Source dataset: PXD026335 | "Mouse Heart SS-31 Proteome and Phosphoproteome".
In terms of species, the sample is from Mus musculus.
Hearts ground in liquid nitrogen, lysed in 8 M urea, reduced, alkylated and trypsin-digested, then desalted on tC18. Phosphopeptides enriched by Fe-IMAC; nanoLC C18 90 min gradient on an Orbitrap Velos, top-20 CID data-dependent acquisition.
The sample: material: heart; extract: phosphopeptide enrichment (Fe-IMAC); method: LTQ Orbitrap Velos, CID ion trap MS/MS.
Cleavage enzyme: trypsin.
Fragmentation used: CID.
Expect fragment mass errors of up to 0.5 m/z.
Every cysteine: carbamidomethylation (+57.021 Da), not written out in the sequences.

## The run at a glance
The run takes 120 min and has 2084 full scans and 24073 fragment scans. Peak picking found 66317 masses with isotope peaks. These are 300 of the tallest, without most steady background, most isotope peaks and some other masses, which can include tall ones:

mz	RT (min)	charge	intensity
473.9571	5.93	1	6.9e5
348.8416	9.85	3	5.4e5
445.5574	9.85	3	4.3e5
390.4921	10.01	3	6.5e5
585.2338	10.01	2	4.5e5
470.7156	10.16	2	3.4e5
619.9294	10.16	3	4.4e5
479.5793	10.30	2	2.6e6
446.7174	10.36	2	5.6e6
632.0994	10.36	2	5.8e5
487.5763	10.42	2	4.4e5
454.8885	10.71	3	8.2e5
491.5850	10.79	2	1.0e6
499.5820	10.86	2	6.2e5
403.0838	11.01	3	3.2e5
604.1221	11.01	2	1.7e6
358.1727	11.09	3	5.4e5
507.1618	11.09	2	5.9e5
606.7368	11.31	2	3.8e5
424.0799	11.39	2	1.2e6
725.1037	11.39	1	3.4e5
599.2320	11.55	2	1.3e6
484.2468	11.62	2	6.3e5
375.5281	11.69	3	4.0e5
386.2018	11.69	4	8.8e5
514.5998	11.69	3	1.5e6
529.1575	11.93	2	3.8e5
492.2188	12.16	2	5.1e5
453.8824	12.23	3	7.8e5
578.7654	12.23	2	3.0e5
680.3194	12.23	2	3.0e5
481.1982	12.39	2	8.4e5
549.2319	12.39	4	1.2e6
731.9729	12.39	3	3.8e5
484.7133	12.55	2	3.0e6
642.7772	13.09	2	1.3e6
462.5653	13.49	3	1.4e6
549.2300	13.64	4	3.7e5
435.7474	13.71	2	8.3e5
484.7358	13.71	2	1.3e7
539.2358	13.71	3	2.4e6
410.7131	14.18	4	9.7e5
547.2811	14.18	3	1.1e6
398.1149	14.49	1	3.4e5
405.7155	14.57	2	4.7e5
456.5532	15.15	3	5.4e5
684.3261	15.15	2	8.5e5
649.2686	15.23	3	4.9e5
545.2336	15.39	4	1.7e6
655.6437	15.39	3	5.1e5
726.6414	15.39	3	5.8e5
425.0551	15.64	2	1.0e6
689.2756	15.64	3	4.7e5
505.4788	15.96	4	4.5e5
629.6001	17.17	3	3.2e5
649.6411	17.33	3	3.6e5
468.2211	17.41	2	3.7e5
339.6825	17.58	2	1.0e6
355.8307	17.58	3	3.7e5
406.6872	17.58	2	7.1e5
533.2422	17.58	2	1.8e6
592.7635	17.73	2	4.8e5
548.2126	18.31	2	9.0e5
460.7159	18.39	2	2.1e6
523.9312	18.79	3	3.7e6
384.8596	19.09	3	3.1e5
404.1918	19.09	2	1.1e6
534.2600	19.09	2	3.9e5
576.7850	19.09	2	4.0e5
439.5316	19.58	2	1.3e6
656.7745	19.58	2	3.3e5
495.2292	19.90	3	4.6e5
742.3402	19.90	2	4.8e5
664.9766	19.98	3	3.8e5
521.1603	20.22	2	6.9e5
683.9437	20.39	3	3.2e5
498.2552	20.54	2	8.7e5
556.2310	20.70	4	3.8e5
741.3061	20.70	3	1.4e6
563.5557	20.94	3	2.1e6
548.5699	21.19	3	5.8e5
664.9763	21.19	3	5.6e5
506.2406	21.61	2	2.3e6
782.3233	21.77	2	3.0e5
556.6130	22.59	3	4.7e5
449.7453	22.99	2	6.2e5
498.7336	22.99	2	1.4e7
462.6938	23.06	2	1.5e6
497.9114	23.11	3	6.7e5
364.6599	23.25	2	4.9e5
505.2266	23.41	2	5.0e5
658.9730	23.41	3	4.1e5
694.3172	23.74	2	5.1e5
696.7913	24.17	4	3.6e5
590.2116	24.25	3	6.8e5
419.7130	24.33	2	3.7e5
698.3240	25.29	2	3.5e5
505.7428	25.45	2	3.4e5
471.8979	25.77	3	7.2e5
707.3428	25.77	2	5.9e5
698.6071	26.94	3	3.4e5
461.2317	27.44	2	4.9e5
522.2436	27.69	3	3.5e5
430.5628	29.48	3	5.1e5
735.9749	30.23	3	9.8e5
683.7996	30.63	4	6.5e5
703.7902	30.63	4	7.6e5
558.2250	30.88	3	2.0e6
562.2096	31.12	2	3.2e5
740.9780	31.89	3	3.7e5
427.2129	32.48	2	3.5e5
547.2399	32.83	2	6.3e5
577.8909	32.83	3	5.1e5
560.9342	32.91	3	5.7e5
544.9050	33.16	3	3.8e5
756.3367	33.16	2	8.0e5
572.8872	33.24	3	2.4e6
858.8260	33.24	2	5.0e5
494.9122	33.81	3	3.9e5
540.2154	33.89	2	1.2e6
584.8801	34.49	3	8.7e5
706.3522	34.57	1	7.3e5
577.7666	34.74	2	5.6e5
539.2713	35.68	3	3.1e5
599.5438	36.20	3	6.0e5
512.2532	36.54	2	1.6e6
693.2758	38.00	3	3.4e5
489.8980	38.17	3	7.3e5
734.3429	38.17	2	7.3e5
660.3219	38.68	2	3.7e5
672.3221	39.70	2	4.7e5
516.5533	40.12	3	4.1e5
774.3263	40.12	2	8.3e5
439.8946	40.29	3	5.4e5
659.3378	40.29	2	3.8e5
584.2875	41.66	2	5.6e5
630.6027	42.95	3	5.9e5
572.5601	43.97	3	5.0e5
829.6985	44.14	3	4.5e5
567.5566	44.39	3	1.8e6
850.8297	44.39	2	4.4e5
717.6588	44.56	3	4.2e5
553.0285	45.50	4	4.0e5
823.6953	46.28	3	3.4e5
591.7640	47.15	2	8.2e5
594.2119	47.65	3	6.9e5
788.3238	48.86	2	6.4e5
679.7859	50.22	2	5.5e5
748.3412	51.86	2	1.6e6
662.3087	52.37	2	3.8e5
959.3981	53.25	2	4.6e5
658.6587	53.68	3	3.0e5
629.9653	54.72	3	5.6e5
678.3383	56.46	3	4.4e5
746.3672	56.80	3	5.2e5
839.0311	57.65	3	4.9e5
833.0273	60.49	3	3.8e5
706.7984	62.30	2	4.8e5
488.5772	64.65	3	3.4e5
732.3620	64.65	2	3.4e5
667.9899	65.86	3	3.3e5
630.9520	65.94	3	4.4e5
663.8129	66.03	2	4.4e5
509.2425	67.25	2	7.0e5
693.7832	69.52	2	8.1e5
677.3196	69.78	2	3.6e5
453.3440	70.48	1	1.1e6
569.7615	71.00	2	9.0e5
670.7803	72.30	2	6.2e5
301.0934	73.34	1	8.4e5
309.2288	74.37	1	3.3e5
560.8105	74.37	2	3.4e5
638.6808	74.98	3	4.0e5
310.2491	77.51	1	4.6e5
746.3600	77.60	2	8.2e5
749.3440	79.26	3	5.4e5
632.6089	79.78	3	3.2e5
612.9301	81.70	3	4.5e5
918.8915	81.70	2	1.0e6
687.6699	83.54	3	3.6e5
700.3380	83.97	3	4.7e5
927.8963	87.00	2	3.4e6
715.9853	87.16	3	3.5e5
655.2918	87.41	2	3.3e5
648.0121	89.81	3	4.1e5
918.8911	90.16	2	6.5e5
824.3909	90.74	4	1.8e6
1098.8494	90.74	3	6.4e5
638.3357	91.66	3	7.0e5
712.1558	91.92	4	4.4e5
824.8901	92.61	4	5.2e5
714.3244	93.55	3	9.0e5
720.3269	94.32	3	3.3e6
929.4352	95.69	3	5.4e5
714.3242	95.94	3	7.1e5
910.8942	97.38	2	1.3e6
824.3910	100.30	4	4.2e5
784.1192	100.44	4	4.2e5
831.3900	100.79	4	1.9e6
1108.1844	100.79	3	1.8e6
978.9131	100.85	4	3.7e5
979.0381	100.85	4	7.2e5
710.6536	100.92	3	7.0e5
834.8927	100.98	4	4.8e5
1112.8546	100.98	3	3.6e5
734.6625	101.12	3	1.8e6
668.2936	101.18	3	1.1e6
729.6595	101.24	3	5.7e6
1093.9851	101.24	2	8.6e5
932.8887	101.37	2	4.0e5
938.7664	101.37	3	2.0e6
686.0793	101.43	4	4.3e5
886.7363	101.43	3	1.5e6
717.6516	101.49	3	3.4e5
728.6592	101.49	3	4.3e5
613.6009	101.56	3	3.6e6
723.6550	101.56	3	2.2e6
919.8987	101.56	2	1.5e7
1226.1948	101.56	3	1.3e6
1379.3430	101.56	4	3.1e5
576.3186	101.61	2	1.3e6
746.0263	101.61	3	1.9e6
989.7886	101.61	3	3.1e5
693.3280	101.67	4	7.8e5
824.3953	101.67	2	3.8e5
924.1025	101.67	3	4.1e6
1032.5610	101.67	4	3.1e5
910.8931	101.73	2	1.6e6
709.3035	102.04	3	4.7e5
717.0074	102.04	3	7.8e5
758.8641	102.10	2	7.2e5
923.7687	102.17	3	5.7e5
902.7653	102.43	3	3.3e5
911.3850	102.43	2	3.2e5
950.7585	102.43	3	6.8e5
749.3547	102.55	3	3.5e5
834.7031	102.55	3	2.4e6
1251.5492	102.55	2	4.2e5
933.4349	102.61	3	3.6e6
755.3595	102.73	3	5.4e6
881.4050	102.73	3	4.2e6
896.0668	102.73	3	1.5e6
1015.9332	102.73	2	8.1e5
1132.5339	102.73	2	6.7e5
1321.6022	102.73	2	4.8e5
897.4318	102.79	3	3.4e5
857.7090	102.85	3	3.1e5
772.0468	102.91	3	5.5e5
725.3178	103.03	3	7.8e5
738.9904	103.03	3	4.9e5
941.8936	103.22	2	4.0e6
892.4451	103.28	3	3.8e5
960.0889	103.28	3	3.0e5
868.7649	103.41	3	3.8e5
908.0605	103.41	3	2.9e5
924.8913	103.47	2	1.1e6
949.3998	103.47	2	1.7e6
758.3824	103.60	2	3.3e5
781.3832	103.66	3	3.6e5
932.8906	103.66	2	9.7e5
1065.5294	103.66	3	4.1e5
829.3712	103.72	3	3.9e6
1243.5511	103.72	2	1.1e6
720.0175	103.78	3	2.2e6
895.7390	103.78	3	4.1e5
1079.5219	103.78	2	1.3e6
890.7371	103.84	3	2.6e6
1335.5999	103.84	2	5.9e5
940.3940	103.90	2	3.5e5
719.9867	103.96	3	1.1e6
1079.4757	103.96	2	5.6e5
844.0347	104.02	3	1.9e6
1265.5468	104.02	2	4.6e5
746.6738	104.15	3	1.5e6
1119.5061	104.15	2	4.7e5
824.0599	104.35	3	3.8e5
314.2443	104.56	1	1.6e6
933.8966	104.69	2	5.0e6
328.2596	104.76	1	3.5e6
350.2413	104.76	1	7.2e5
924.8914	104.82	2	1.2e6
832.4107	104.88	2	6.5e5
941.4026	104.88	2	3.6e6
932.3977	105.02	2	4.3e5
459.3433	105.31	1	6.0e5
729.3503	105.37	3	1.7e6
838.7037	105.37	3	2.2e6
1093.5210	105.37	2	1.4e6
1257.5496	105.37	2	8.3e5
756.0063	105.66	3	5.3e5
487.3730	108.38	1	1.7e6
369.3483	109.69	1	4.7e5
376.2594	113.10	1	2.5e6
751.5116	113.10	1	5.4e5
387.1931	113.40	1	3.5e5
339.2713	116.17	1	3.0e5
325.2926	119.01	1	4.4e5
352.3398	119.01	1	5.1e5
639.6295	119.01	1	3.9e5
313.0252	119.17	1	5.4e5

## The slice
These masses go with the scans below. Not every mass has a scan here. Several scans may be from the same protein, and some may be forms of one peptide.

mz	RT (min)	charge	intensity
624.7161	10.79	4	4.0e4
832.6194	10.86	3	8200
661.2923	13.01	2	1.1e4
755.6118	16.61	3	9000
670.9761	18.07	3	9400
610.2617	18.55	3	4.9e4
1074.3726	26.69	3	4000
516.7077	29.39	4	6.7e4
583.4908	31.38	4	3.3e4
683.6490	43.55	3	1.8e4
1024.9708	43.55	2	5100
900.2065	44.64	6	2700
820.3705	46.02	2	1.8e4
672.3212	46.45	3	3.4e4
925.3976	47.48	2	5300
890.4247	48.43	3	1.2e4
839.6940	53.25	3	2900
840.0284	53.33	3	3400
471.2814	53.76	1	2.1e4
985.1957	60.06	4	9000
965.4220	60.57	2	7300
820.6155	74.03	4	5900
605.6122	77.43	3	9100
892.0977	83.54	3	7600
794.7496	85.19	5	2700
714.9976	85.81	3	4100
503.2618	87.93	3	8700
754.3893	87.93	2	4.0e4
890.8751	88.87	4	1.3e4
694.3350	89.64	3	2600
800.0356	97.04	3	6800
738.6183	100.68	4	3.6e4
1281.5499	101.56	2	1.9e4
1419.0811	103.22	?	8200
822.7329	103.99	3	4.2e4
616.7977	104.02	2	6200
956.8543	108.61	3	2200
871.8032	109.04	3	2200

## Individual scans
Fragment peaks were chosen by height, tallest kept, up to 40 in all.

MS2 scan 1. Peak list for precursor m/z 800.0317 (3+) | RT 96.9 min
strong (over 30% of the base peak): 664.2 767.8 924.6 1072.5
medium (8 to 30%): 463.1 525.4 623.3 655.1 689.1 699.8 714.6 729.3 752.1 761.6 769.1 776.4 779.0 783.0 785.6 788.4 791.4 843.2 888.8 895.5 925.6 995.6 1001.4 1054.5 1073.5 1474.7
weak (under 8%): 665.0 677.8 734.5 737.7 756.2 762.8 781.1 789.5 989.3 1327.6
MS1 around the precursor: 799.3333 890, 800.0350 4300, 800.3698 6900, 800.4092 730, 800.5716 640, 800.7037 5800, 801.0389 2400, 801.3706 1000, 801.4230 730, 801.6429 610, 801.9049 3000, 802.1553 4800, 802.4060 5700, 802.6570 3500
Sequence: (ac)-AGRES(ph)PPPSAPSM(ox)APISFGFTR (good, 90%)
Peaks accounted for:
463.1	y8^2+
525.4	b5-98
623.3	b5
655.1	y12-18^2+
664.2	y12^2+
689.1	b14-98^2+
699.8	y13^2+
714.6	y6
767.8	precursor-98^3+
791.4	y15^2+
843.2	b16^2+
888.8	y17^2+
924.6	y8
925.6	y8 isotope
995.6	y9
1001.4	b9
1054.5	b10-18
1072.5	b10
1073.5	b10 isotope
1474.7	b14

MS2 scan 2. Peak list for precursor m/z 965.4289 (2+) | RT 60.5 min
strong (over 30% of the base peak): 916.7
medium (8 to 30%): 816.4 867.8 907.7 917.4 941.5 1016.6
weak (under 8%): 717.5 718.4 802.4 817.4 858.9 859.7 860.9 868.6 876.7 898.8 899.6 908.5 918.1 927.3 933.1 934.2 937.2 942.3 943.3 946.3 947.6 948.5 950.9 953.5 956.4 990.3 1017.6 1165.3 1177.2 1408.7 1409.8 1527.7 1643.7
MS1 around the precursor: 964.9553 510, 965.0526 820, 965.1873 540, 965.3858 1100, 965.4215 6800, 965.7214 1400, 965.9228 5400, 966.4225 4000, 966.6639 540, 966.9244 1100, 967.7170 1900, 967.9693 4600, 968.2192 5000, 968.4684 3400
Sequence: LPS(ph)GSGPAS(ph)PTTGSAVDIR (fair, 70%); else LPSGS(ph)GPAS(ph)PTTGSAVDIR (speculative, 10%)
The doubt is over which residue is modified.
Fragments explained for the leading candidate:
717.5	y7
816.4	b9-98
817.4	b9-98 isotope
916.7	precursor-98^2+
1016.6	y10
1017.6	y10 isotope
1408.7	y14
1527.7	b16

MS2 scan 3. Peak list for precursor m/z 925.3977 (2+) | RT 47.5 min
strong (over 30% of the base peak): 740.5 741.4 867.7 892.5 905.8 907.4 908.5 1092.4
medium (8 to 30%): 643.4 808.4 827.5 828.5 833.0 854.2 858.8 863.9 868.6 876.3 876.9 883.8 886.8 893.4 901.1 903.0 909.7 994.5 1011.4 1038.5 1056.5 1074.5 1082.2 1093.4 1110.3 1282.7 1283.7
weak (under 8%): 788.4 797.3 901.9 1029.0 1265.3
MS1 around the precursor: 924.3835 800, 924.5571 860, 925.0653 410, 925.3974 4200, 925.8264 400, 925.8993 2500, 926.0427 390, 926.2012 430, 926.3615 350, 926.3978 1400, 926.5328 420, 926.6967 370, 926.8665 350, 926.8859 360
Sequence: GGAAGSS(ph)PEQTSPPGGAWR (tentative, 55%); else GGAAGS(ph)SPEQTSPPGGAWR (speculative, 35%)
The doubt is over which residue is modified.
Fragments explained for the leading candidate:
643.4	y6
740.5	y7
741.4	y7 isotope
788.4	y15-18^2+
797.3	y15^2+
827.5	y8
833.0	y16^2+
1056.5	y10
1092.4	b12-18
1093.4	b12-18 isotope
1282.7	y12

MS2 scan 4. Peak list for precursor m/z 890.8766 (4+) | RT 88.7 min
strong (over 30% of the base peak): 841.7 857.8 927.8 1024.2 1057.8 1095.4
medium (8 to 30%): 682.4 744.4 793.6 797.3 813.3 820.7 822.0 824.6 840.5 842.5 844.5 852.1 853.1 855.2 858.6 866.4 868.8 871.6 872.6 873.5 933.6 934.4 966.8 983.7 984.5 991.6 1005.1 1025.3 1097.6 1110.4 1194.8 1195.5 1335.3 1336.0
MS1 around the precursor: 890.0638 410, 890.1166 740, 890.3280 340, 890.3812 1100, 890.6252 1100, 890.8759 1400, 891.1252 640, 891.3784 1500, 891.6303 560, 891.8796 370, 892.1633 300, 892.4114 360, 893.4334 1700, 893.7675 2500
Sequence: LPTPAGLFDDDDNDNDEDDNNFFM(ox)PSSSKPSK (tentative, 55%)
Peaks accounted for:
797.3	b8
1095.4	y19^2+ or b20^2+

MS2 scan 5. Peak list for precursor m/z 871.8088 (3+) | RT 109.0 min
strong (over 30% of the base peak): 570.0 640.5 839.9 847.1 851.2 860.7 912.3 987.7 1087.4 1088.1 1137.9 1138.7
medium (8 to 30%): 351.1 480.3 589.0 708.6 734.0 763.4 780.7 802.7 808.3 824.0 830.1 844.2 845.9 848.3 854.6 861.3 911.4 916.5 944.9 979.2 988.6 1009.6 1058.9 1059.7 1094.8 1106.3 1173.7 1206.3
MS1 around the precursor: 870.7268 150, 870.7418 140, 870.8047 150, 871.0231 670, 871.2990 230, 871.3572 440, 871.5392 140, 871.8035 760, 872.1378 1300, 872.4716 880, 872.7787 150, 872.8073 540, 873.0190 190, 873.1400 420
Sequence: (fo)-VLVTGAAGQIAYSLLYSIGNGSVFGK (speculative, 35%)
Peaks accounted for:
351.1	y3
480.3	b5-18
640.5	b7
708.6	y7
987.7	y19^2+
1009.6	b11
1058.9	y21^2+
1087.4	y22^2+
1137.9	y23^2+

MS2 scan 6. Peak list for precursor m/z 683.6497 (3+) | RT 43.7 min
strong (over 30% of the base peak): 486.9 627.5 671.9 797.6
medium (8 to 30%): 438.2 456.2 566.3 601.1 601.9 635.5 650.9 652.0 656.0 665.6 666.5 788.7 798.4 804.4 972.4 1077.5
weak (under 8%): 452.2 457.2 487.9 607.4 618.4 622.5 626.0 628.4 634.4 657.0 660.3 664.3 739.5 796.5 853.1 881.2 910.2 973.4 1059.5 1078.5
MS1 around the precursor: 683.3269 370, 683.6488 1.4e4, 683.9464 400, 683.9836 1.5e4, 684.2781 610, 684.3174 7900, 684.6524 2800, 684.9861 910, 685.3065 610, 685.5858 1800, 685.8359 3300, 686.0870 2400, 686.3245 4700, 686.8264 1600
Sequence: ETPQPEGGPPSPAGT(ph)PPQPK (firm, 99%)
Peaks accounted for:
438.2	b4-18 or y8^2+
452.2	y4-17
456.2	b4
486.9	b10-18^2+ or y9^2+
566.3	y5
618.4	y12-18^2+
627.5	y12^2+
635.5	y14-98^2+
650.9	precursor-98^3+
656.0	y13^2+
664.3	b6-18
739.5	b7
796.5	b8
797.6	y16^2+
804.4	y7
910.2	y18^2+
972.4	y9
1077.5	b11
1078.5	b11 isotope

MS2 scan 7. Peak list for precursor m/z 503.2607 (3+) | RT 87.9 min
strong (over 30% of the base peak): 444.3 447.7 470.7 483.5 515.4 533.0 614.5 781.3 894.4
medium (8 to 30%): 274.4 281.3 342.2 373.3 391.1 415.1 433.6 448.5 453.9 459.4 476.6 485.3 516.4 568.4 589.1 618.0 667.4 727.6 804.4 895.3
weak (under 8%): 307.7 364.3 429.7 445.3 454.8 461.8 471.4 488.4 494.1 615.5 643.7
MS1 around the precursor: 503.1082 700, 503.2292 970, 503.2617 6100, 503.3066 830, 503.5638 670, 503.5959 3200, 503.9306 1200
Sequence: ALM(ox)GS(ph)PQLVAAVVR (firm, 99%)
Peaks accounted for:
274.4	y2
307.7	y6^2+
342.2	b7-98^2+
364.3	y7^2+
373.3	y3
444.3	y4
445.3	y4 isotope
447.7	b8^2+
470.7	precursor-98^3+
488.4	b9-18^2+
515.4	y5
516.4	y5 isotope
533.0	b10^2+
568.4	b11^2+
589.1	y11^2+
614.5	y6
615.5	y6 isotope
618.0	b12^2+
667.4	b13^2+
727.6	y7
781.3	b7
894.4	b8
895.3	b8 isotope

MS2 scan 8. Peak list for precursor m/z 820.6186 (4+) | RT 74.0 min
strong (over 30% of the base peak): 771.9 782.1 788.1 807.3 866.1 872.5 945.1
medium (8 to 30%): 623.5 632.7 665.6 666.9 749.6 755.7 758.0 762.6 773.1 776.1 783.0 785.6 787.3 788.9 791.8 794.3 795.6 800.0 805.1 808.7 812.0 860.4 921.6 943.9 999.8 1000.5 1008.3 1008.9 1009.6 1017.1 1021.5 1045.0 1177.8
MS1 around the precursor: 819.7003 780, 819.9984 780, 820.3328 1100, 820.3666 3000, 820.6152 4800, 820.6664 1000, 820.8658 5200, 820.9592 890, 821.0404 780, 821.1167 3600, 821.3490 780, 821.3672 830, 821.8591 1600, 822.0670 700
Sequence: HRSNSFSDEREFS(ph)APSTPTGTLEFAGGDAK as its M+1 isotope (speculative, 10%); else HRSNSFSDEREFSAPST(ph)PTGTLEFAGGDAK as its M+1 isotope (speculative, 10%); else HRSNSFS(ph)DEREFSAPSTPTGTLEFAGGDAK as its M+1 isotope (speculative, 10%); else HRSNS(ph)FSDEREFSAPSTPTGTLEFAGGDAK as its M+1 isotope (speculative, 10%)
The doubt is over which residue is modified.
Fragments explained for the leading candidate:
794.3	y8
872.5	b23^3+
945.1	b25^3+

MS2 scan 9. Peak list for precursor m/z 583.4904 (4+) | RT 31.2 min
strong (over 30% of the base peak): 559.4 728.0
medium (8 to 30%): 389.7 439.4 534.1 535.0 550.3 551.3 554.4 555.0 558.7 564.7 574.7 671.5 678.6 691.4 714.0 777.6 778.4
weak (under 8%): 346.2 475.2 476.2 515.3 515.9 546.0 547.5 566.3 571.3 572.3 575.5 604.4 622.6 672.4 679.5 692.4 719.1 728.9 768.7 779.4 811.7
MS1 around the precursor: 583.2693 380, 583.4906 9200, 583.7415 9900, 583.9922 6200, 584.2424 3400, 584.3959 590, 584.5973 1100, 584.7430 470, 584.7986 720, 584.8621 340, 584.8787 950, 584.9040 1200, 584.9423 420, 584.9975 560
Sequence: (pyro)-QRS(ph)HSHEDEDGIVSSEYHR (tentative, 55%); else (pyro)-QRSHS(ph)HEDEDGIVSSEYHR (tentative, 45%)
The doubt is over which residue is modified.
Fragments explained for the leading candidate:
389.7	y6^2+ or b6-18^2+
439.4	y7^2+
475.2	y3
559.4	precursor-98^4+
572.3	b4
604.4	y4
671.5	b11^2+
691.4	y5
692.4	y5 isotope
728.0	b12^2+
777.6	b13^2+
778.4	y6

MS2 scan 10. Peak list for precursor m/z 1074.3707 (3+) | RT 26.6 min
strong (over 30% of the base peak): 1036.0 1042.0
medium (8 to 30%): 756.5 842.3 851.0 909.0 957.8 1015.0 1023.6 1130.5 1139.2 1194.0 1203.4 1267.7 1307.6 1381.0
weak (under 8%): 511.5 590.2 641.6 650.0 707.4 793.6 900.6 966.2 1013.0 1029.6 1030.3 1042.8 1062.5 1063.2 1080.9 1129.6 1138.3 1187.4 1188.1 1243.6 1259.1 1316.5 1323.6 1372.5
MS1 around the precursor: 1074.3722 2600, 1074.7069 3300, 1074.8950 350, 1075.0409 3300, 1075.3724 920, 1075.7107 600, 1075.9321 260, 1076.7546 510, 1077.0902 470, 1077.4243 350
Sequence: (pyro)-QGYEEEEDDDDDDGDDDS(ph)TEHVHQAHR (fair, 70%); else (pyro)-QGYEEEEDDDDDDGDDDST(ph)EHVHQAHR (speculative, 25%)
The doubt is over which residue is modified.
Fragments explained for the leading candidate:
590.2	b5
650.0	y11-98^2+
707.4	y12-98^2+
756.5	y12^2+
793.6	y14-98^2+
842.3	y14^2+
851.0	y15-98^2+
957.8	y16^2+
966.2	y17-98^2+
1015.0	y17^2+
1023.6	y18-98^2+
1042.0	precursor-98^3+
1080.9	y19-98^2+
1138.3	y20-98^2+
1187.4	y20^2+
1203.4	y21-98^2+
1267.7	y22-98^2+
1316.5	y22^2+
1381.0	y23^2+

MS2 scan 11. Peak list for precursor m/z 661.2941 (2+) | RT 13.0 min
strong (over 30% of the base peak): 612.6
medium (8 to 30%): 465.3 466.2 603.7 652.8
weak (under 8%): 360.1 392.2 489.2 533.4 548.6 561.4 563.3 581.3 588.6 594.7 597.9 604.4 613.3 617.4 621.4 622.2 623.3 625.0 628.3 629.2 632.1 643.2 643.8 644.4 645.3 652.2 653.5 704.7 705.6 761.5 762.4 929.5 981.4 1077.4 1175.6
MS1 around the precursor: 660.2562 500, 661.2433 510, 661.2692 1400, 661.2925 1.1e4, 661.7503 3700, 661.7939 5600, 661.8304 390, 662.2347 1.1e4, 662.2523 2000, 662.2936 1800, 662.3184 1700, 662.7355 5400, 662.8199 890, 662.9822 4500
Sequence: (pyro)-QNS(ph)PAGSKENVK (firm, 99%)
Peaks accounted for:
392.2	b4-98
465.3	y9^2+
489.2	y4
612.6	precursor-98^2+
652.2	precursor-18^2+
761.5	y7
762.4	y7 isotope
929.5	y9
1077.4	b11-98

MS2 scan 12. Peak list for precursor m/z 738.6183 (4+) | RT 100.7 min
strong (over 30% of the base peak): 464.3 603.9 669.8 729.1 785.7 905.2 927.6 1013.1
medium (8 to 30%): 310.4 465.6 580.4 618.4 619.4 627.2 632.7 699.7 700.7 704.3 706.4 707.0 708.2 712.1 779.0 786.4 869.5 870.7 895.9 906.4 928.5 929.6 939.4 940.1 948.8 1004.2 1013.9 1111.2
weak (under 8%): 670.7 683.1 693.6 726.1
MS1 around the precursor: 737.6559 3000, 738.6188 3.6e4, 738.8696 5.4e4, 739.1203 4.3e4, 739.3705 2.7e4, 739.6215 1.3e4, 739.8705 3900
Sequence: RRGSGSVDET(ph)LFALPAASEPVIPSSAEK (speculative, 35%); else RRGSGS(ph)VDETLFALPAASEPVIPSSAEK (speculative, 30%); else RRGS(ph)GSVDETLFALPAASEPVIPSSAEK (speculative, 25%)
The doubt is over which residue is modified.
Fragments explained for the leading candidate:
464.3	y9^2+
603.9	b17^3+
618.4	y6
619.4	y6 isotope
683.1	y14-18^2+
693.6	b12^2+
700.7	b7
729.1	b13^2+
779.0	b22^3+
785.7	b14^2+
869.5	b16^2+ or b25^3+
905.2	b17^2+
927.6	y9
928.5	y9 isotope
948.8	b18^2+
1004.2	b19-18^2+
1013.1	b19^2+
1111.2	b21^2+

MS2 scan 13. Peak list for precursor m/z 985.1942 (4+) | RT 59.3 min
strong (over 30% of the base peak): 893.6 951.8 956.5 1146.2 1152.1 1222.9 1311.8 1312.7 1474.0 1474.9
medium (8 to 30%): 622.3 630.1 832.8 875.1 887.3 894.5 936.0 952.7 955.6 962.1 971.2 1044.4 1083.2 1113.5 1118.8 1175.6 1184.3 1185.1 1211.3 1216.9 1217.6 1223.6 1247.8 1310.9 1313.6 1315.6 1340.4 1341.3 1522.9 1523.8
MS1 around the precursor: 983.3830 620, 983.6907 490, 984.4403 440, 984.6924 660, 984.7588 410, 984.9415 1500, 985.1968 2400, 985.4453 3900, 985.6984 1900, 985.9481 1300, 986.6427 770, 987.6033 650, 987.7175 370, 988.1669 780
Sequence: MRQVSLSSSEEELASTPEYTSCDDVELESESVSEK (speculative, 35%)
Peaks accounted for:
1044.4	y18-18^2+
1113.5	b20^2+
1217.6	y11-18 or b11-17
1522.9	b27^2+

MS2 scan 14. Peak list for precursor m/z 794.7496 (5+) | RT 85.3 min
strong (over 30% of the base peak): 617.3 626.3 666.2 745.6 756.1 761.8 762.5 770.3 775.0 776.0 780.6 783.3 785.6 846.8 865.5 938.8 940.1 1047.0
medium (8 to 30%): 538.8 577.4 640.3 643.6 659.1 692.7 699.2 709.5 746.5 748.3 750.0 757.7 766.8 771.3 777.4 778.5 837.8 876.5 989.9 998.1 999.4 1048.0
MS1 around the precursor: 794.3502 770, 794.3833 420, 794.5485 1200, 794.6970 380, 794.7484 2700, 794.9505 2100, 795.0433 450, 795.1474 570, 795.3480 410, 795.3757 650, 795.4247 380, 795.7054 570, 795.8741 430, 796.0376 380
Sequence: unassigned

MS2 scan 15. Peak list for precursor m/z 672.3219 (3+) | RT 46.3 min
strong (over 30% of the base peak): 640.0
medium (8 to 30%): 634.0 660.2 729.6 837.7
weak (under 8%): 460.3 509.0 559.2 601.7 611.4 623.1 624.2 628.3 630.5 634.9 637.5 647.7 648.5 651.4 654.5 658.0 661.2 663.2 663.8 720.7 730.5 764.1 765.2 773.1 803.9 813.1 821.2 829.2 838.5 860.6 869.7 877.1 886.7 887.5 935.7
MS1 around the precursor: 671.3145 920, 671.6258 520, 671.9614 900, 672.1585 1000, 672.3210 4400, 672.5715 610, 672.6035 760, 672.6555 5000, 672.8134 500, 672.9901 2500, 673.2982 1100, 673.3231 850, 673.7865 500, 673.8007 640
Sequence: DKFS(ph)PTQDRPESSTVLK (fair, 80%)
Peaks accounted for:
634.0	y16^3+ or y6
640.0	precursor-98^3+
729.6	y13^2+ or b13-98^2+
813.1	y14^2+
837.7	y15-98^2+

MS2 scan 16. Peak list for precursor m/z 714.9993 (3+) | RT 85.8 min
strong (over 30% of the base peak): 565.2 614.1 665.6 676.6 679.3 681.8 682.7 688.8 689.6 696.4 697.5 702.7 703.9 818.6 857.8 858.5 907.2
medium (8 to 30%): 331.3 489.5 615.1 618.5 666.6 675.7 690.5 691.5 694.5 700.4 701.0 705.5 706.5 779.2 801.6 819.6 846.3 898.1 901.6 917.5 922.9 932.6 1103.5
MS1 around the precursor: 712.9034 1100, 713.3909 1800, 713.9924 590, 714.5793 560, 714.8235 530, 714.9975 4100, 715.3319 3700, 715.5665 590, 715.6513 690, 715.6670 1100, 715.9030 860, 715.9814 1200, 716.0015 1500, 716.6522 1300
Sequence: S(ph)SKASLGSLEGEVEAEASSPK (speculative, 35%); else SS(ph)KASLGSLEGEVEAEASSPK (speculative, 25%); else SSKAS(ph)LGSLEGEVEAEASSPK (speculative, 20%); else SSKASLGS(ph)LEGEVEAEASSPK (speculative, 15%)
The doubt is over which residue is modified.
Fragments explained for the leading candidate:
331.3	y3
489.5	y5
565.2	b12-98^2+
614.1	b12^2+
618.5	y6
679.3	b14-98^2+
682.7	precursor-98^3+
694.5	b7-17
779.2	b16-98^2+
818.6	y8
819.6	y8 isotope
898.1	b18-18^2+
901.6	b19-98^2+
907.2	b18^2+
917.5	y9

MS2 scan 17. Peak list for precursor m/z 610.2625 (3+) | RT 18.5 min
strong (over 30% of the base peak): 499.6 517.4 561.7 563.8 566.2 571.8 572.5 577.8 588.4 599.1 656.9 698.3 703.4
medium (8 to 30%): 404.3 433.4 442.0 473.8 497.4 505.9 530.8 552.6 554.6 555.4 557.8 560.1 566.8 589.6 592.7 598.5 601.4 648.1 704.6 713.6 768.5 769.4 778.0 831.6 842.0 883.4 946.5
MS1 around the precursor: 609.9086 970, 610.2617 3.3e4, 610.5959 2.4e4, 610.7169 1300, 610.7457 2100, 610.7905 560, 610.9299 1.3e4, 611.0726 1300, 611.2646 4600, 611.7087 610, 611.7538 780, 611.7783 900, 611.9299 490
Sequence: SSS(ph)RAEANDQDAIQEK (tentative, 40%); else SS(ph)SRAEANDQDAIQEK (tentative, 40%); else S(ph)SSRAEANDQDAIQEK (speculative, 20%)
The doubt is over which residue is modified.
Fragments explained for the leading candidate:
404.3	y3
433.4	b8-18^2+
473.8	y8^2+
499.6	b9^2+
517.4	y4
530.8	y9^2+
552.6	y14^3+
563.8	b10^2+
566.2	y10^2+
572.5	b11-98^2+
577.8	precursor-98^3+
588.4	y5
589.6	y5 isotope
656.9	b12^2+
698.3	b6
703.4	y6
713.6	b13^2+
768.5	b14-18^2+
831.6	y7
842.0	b15^2+
883.4	b8
946.5	y8

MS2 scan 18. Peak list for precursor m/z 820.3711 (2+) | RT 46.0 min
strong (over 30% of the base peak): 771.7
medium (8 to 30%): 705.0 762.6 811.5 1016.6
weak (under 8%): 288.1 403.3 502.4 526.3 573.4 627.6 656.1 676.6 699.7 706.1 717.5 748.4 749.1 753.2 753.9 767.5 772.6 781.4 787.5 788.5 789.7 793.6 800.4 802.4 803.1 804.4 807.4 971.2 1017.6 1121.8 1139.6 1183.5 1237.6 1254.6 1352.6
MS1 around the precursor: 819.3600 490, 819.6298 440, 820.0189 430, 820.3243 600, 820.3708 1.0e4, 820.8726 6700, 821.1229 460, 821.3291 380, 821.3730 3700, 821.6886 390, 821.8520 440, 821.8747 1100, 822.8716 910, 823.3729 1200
Sequence: SGSGPAS(ph)PTTGSAVDIR (firm, 98%)
Peaks accounted for:
403.3	y3
502.4	y4
526.3	b7-98
573.4	y5
656.1	y14-98^2+
676.6	y13^2+
705.0	y14^2+
717.5	y7
748.4	y15^2+
771.7	precursor-98^2+
811.5	precursor-18^2+
1016.6	y10
1017.6	y10 isotope
1139.6	b14-98
1352.6	b15

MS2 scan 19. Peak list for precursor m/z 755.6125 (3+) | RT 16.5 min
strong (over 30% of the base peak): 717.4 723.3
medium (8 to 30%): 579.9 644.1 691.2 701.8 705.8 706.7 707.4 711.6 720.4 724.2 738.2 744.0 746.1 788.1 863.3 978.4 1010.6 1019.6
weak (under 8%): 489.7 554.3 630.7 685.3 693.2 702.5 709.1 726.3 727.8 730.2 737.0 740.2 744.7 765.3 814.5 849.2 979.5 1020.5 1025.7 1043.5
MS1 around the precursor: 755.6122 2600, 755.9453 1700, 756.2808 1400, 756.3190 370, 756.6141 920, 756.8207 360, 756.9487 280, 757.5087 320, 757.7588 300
Sequence: VQGREDENDDEDGDS(ph)GEYR (tentative, 60%); else VQGREDENDDEDGDSGEY(ph)R (speculative, 35%)
The doubt is over which residue is modified.
Fragments explained for the leading candidate:
489.7	y8^2+
554.3	y9^2+
579.9	b10^2+
644.1	b11^2+
685.3	b6
691.2	y5
701.8	b12^2+
717.4	y12-18^2+
723.3	precursor-98^3+
726.3	y12^2+
730.2	b13^2+
765.3	y7-98
788.1	b14^2+ or y6-18
814.5	b7
863.3	y7
978.4	y8
979.5	y8 isotope
1010.6	y17-18^2+
1019.6	y17^2+
1043.5	b9

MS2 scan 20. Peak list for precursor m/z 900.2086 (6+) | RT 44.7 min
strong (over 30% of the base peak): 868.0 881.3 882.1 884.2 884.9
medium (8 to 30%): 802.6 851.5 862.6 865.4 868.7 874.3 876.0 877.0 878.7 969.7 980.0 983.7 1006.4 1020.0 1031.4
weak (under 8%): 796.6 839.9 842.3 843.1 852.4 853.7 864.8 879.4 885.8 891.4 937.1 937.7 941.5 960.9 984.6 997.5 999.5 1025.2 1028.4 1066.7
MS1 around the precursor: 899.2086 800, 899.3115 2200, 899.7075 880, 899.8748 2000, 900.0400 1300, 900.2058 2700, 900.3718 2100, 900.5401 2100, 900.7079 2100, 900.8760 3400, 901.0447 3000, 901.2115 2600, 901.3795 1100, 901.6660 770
Sequence: no confident match

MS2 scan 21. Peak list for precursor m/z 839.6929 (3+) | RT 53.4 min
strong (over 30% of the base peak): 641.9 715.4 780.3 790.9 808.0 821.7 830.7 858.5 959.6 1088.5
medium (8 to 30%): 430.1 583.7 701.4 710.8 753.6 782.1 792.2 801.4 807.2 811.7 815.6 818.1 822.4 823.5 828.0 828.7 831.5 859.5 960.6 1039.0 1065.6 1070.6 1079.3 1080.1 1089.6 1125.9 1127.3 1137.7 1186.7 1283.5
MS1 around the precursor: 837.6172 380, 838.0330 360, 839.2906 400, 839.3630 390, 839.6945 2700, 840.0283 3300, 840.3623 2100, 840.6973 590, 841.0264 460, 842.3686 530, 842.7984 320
Sequence: NEPRSSDS(ph)EEAFETPESTTPVK (speculative, 30%); else NEPRSS(ph)DSEEAFETPESTTPVK (speculative, 30%); else NEPRS(ph)SDSEEAFETPESTTPVK (speculative, 25%)
The doubt is over which residue is modified.
Fragments explained for the leading candidate:
430.1	y8^2+
641.9	b11^2+
715.4	b12^2+
780.3	b13^2+
807.2	precursor-98^3+
830.7	b14^2+
858.5	y8
859.5	y8 isotope
959.6	y9
960.6	y9 isotope
1039.0	b19-98^2+
1070.6	y10-18
1088.5	y10
1089.6	y10 isotope
1137.7	y20^2+

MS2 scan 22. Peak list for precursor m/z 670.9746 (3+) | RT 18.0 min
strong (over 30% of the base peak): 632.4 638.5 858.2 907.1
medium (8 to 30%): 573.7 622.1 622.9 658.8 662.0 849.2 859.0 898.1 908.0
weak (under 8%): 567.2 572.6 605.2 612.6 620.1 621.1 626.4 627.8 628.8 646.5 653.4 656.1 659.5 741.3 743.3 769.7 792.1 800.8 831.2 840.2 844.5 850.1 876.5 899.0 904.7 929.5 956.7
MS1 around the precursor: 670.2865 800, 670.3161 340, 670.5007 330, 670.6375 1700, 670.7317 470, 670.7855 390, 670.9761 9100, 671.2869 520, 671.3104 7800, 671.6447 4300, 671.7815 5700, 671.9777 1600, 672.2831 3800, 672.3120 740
Sequence: VVDDTEPVRQS(ph)SEREGK (tentative, 50%); else VVDDTEPVRQSS(ph)EREGK (tentative, 45%)
The doubt is over which residue is modified.
Fragments explained for the leading candidate:
638.5	precursor-98^3+
741.3	y12^2+
849.2	y14^2+
858.2	y15-98^2+
898.1	y15-18^2+
907.1	y15^2+

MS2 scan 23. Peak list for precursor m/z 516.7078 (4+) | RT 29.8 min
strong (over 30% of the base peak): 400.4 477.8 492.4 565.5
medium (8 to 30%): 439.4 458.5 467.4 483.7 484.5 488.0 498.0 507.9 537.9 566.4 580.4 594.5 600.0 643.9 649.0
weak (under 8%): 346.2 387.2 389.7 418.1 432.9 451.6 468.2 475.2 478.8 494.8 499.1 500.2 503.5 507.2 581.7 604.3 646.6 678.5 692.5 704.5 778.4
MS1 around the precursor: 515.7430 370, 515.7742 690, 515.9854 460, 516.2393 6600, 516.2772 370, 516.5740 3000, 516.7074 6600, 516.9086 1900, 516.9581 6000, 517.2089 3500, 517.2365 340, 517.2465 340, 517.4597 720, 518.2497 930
Sequence: S(ph)HSHEDEDGIVSSEYHR (tentative, 55%); else SHS(ph)HEDEDGIVSSEYHR (tentative, 40%)
The doubt is over which residue is modified.
Fragments explained for the leading candidate:
439.4	y7^2+
475.2	y3
492.4	precursor-98^4+
537.9	b9^2+
594.5	b10^2+
604.3	y4
643.9	b11^2+
646.6	y11^2+
778.4	y6

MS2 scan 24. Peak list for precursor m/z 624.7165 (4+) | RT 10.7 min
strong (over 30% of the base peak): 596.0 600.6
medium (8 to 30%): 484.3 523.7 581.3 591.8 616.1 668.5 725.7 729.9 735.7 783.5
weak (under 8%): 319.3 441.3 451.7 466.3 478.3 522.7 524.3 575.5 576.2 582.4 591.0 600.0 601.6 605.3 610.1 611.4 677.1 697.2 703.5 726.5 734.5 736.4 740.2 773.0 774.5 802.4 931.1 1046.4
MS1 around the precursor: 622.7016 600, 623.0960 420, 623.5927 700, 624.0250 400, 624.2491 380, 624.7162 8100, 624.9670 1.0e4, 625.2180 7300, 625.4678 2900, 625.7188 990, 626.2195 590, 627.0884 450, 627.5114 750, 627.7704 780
Sequence: YQDHEEEDDGDS(ph)DEDSHTHR (good, 85%); else YQDHEEEDDGDSDEDS(ph)HTHR (speculative, 5%)
The doubt is over which residue is modified.
Fragments explained for the leading candidate:
319.3	y5^2+
441.3	y7^2+
466.3	b7^2+
484.3	y12^3+
523.7	b8^2+
581.3	b9^2+
591.0	y10-98^2+
600.6	precursor-98^4+
668.5	y11^2+
677.1	y12-98^2+
725.7	y12^2+
735.7	y18^3+
783.5	y13^2+
802.4	b6
1046.4	b8

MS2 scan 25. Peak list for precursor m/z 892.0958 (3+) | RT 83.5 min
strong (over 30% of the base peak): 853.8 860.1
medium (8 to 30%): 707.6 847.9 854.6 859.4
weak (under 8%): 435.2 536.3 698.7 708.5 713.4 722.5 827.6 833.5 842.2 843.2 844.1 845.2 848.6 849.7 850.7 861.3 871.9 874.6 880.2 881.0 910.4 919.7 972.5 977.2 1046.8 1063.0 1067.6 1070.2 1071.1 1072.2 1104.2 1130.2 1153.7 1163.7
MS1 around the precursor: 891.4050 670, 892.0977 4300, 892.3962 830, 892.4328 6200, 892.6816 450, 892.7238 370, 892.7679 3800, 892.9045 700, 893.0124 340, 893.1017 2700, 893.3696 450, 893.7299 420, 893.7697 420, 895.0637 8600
Sequence: ATSRPINLGPSS(ph)PNTEIHWTPYR (tentative, 60%); else ATSRPINLGPS(ph)SPNTEIHWTPYR (speculative, 15%); else ATS(ph)RPINLGPSSPNTEIHWTPYR (speculative, 5%)
The doubt is over which residue is modified.
Fragments explained for the leading candidate:
435.2	y3
536.3	y4
707.6	y11^2+
853.8	b8
859.4	y6
972.5	y7
977.2	b18^2+
1070.2	b19^2+
1130.2	y19^2+
1163.7	b12-98

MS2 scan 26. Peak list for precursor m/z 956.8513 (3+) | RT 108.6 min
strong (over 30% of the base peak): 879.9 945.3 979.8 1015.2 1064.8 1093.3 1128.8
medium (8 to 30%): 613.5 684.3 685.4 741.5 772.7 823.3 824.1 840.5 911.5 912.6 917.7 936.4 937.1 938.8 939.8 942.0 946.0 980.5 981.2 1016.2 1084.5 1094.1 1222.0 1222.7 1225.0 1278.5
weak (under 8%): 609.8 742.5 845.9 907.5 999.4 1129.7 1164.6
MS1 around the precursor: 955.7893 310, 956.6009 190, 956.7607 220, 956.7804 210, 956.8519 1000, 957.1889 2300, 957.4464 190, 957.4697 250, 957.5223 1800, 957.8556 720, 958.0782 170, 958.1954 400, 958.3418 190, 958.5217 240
Sequence: (fo)-TALLDAAGVASLLTTAEAVVTEIPKEEK (tentative, 40%)
Peaks accounted for:
684.3	b7
741.5	b8
772.7	y14^2+
823.3	y15^2+
840.5	b9
879.9	y16^2+
911.5	b10
936.4	y17^2+
939.8	b20-18^2+
979.8	y18^2+
980.5	b11-18
999.4	b21^2+
1015.2	y19^2+
1064.8	y20^2+
1093.3	y21^2+
1128.8	y22^2+
1164.6	y23^2+
1222.0	y24^2+
1278.5	y25^2+

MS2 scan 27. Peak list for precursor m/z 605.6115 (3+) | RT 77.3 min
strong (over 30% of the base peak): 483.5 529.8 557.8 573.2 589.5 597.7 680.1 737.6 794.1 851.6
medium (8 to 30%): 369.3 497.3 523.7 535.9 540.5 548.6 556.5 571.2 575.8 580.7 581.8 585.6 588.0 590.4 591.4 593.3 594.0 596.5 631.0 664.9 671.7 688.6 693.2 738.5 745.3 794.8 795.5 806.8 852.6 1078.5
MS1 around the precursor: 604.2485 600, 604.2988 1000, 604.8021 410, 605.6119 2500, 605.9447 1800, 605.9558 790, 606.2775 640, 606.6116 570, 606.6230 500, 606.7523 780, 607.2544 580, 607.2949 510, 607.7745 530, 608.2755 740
Sequence: LDIDT(ph)PDIDIHGPEGK (firm, 99%)
Peaks accounted for:
369.3	y7^2+
483.5	y9^2+
529.8	y14^3+
573.2	precursor-98^3+
589.5	y11^2+
596.5	b10^2+
631.0	y12-98^2+
664.9	b11^2+
680.1	y12^2+
688.6	y13-98^2+
693.2	b13-98^2+ or b12^2+
737.6	y13^2+ or y7
794.1	y14^2+
806.8	b14^2+
851.6	y15^2+
1078.5	b9

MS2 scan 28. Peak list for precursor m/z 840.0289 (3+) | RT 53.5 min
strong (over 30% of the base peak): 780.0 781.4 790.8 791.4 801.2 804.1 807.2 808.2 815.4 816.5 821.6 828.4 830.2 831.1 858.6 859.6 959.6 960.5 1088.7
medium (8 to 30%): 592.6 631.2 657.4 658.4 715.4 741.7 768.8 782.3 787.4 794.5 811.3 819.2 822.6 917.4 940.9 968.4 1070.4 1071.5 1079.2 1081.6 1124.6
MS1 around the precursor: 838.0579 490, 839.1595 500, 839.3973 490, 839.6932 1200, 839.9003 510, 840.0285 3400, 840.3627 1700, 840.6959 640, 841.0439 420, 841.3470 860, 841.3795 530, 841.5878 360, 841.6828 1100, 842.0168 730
Sequence: NEPRSSDS(ph)EEAFETPESTTPVK as its M+1 isotope (speculative, 20%); else NEPRSS(ph)DSEEAFETPESTTPVK as its M+1 isotope (speculative, 20%); else NEPRS(ph)SDSEEAFETPESTTPVK as its M+1 isotope (speculative, 20%)
The doubt is over which residue is modified.
Fragments explained for the leading candidate:
715.4	b12^2+
780.0	b13^2+
781.4	b14-98^2+
807.2	precursor-98^3+
830.2	b15-98^2+ or b14^2+
858.6	y8
859.6	y8 isotope
959.6	y9
1079.2	b19-18^2+
1088.7	y10

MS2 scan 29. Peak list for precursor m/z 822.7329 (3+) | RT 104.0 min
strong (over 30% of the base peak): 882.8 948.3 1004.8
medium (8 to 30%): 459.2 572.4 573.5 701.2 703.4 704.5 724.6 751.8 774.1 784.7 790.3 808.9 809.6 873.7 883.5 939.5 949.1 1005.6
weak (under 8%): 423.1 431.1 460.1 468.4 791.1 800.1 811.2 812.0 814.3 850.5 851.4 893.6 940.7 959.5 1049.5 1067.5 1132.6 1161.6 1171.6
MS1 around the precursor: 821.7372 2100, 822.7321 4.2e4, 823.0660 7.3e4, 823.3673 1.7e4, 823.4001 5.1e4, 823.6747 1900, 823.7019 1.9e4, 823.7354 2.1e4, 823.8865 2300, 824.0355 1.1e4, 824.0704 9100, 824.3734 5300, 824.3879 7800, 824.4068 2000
Sequence: (pyro)-QALYLMFDTPQESPVKS(ph)PPVR (fair, 80%); else (pyro)-QALYLMFDTPQES(ph)PVKSPPVR (speculative, 10%)
The doubt is over which residue is modified.
Fragments explained for the leading candidate:
459.2	b4
460.1	b4 isotope
468.4	y4
572.4	b5
573.5	b5 isotope
701.2	y12^2+
703.4	b6
704.5	b6 isotope
724.6	y18^3+
751.8	y13^2+
790.3	precursor-98^3+
808.9	y14^2+
850.5	b7
873.7	y15-18^2+
882.8	y15^2+
948.3	y16^2+
959.5	y8
1004.8	y17^2+
1049.5	b9-17

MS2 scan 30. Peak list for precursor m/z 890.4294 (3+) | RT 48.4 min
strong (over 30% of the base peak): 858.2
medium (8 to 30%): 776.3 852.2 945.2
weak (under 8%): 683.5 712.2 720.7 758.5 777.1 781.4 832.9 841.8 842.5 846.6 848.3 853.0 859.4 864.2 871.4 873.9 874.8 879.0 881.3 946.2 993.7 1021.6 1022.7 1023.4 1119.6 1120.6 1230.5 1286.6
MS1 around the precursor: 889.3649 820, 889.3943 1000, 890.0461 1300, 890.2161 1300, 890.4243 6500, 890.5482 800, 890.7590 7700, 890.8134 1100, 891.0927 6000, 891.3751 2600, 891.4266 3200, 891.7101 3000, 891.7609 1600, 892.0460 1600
Sequence: (pyro)-QGHREPVQGEIAHQPLQPTGPSS(ph)R (tentative, 40%); else (pyro)-QGHREPVQGEIAHQPLQPTGPS(ph)SR (tentative, 40%); else (pyro)-QGHREPVQGEIAHQPLQPT(ph)GPSSR (speculative, 15%)
The doubt is over which residue is modified.
Fragments explained for the leading candidate:
712.2	b13^2+
776.3	b14^2+ or y14-18^2+
781.4	y7
858.2	precursor-98^3+
881.3	b16^2+
945.2	b17^2+
1021.6	y10-98
1119.6	y10
1120.6	y10 isotope

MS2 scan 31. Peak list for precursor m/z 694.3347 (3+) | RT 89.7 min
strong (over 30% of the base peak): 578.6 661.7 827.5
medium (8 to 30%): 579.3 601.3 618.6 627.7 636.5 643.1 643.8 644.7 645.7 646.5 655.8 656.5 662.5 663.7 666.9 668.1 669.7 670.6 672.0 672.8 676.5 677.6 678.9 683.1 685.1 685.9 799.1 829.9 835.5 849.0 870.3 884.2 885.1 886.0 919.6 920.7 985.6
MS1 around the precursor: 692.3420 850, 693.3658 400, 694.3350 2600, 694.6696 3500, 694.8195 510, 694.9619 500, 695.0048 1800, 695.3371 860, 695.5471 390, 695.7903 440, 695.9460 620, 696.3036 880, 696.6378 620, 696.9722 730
Sequence: IGACRIS(ph)MADVDLNVAAPK (good, 90%)
Peaks accounted for:
578.6	b10^2+
636.5	b12-98^2+
661.7	precursor-98^3+
799.1	b14^2+
827.5	y8
884.2	b16^2+
919.6	b17^2+

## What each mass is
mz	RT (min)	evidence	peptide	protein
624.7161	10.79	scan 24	YQDHEEEDDGDS(ph)DEDSHTHR (site uncertain)	Hrc
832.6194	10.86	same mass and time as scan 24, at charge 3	YQDHEEEDDGDS(ph)DEDSHTHR (site uncertain)	Hrc
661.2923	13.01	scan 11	(pyro)-QNS(ph)PAGSKENVK	Atxn2
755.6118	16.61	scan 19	VQGREDENDDEDGDS(ph)GEYR (site uncertain)	Hrc
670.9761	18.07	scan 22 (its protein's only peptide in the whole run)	VVDDTEPVRQS(ph)SEREGK (site uncertain)	Dst (or a close relative) (rests on one peptide)
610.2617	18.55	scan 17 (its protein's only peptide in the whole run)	SSS(ph)RAEANDQDAIQEK (site uncertain)	Myot (rests on one peptide)
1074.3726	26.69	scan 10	(pyro)-QGYEEEEDDDDDDGDDDS(ph)TEHVHQAHR (site uncertain)	Hrc
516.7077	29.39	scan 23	S(ph)HSHEDEDGIVSSEYHR (site uncertain)	Hrc
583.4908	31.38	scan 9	(pyro)-QRS(ph)HSHEDEDGIVSSEYHR (site uncertain)	Hrc
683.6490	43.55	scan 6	ETPQPEGGPPSPAGT(ph)PPQPK	Jph2
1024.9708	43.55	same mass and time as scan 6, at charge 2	ETPQPEGGPPSPAGT(ph)PPQPK	Jph2
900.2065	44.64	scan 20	unknown	-
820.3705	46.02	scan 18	SGSGPAS(ph)PTTGSAVDIR	Ahnak
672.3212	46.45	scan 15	DKFS(ph)PTQDRPESSTVLK (uncertain)	Srrm2, if the peptide is right
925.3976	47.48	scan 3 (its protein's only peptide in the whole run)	GGAAGSS(ph)PEQTSPPGGAWR (site uncertain)	Mapkapk2 (rests on one peptide)
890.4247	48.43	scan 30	(pyro)-QGHREPVQGEIAHQPLQPTGPSS(ph)R (site uncertain)	Hrc
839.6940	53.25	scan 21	NEPRSSDS(ph)EEAFETPESTTPVK (site uncertain)	Tacc2
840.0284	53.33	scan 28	NEPRSSDS(ph)EEAFETPESTTPVK as its M+1 isotope (only a guess)	Tacc2, if the peptide is right
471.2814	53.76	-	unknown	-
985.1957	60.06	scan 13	MRQVSLSSSEEELASTPEYTSCDDVELESESVSEK (only a guess)	-
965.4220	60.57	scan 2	LPS(ph)GSGPAS(ph)PTTGSAVDIR (uncertain)	Ahnak, if the peptide is right
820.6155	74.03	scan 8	HRSNSFSDEREFS(ph)APSTPTGTLEFAGGDAK as its M+1 isotope (only a guess)	Ahnak, if the peptide is right
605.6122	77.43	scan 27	LDIDT(ph)PDIDIHGPEGK	Ahnak
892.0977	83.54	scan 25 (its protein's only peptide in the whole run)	ATSRPINLGPSS(ph)PNTEIHWTPYR (site uncertain)	Sorbs3 (rests on one peptide)
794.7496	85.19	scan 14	unknown	-
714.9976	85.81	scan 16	S(ph)SKASLGSLEGEVEAEASSPK (site uncertain)	Ahnak
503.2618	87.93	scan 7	ALM(ox)GS(ph)PQLVAAVVR	Jup
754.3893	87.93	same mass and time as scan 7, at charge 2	ALM(ox)GS(ph)PQLVAAVVR	Jup
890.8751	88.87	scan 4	LPTPAGLFDDDDNDNDEDDNNFFM(ox)PSSSKPSK (uncertain)	Washc2, if the peptide is right
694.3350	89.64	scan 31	IGACRIS(ph)MADVDLNVAAPK	Ahnak
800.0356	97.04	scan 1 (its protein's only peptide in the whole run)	(ac)-AGRES(ph)PPPSAPSM(ox)APISFGFTR	Gpkow (rests on one peptide)
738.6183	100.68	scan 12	RRGSGSVDET(ph)LFALPAASEPVIPSSAEK (site uncertain)	Rtn4
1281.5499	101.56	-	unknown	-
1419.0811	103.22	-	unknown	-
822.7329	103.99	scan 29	(pyro)-QALYLMFDTPQESPVKS(ph)PPVR (site uncertain)	Tacc2
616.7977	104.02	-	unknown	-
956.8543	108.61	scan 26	(fo)-TALLDAAGVASLLTTAEAVVTEIPKEEK (only a guess)	Hspd1, if the peptide is right
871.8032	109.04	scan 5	(fo)-VLVTGAAGQIAYSLLYSIGNGSVFGK (only a guess)	Mdh1, if the peptide is right

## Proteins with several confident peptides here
- Scans 9, 10, 19, 23, 24 and 30: 6 peptides of Histidine rich calcium binding protein (Hrc, G5E8J6). These scans cover residues 137-155, 238-276, 337-363 and 495-518 of its 738 residues.
- Scans 16, 18, 27 and 31: 4 peptides of AHNAK nucleoprotein (Ahnak, E9Q616). These scans cover residues 211-227, 570-588, 4338-4353 and 5518-5538 of its 5656 residues. Scans 2 and 8 may belong here too.
- Scans 21 and 29: 2 peptides of Transforming acidic coiled-coil-containing protein 2 (Tacc2, Q9JJG0). These scans cover residues 134-155 and 747-767 of its 1149 residues. Scan 28 may belong here too.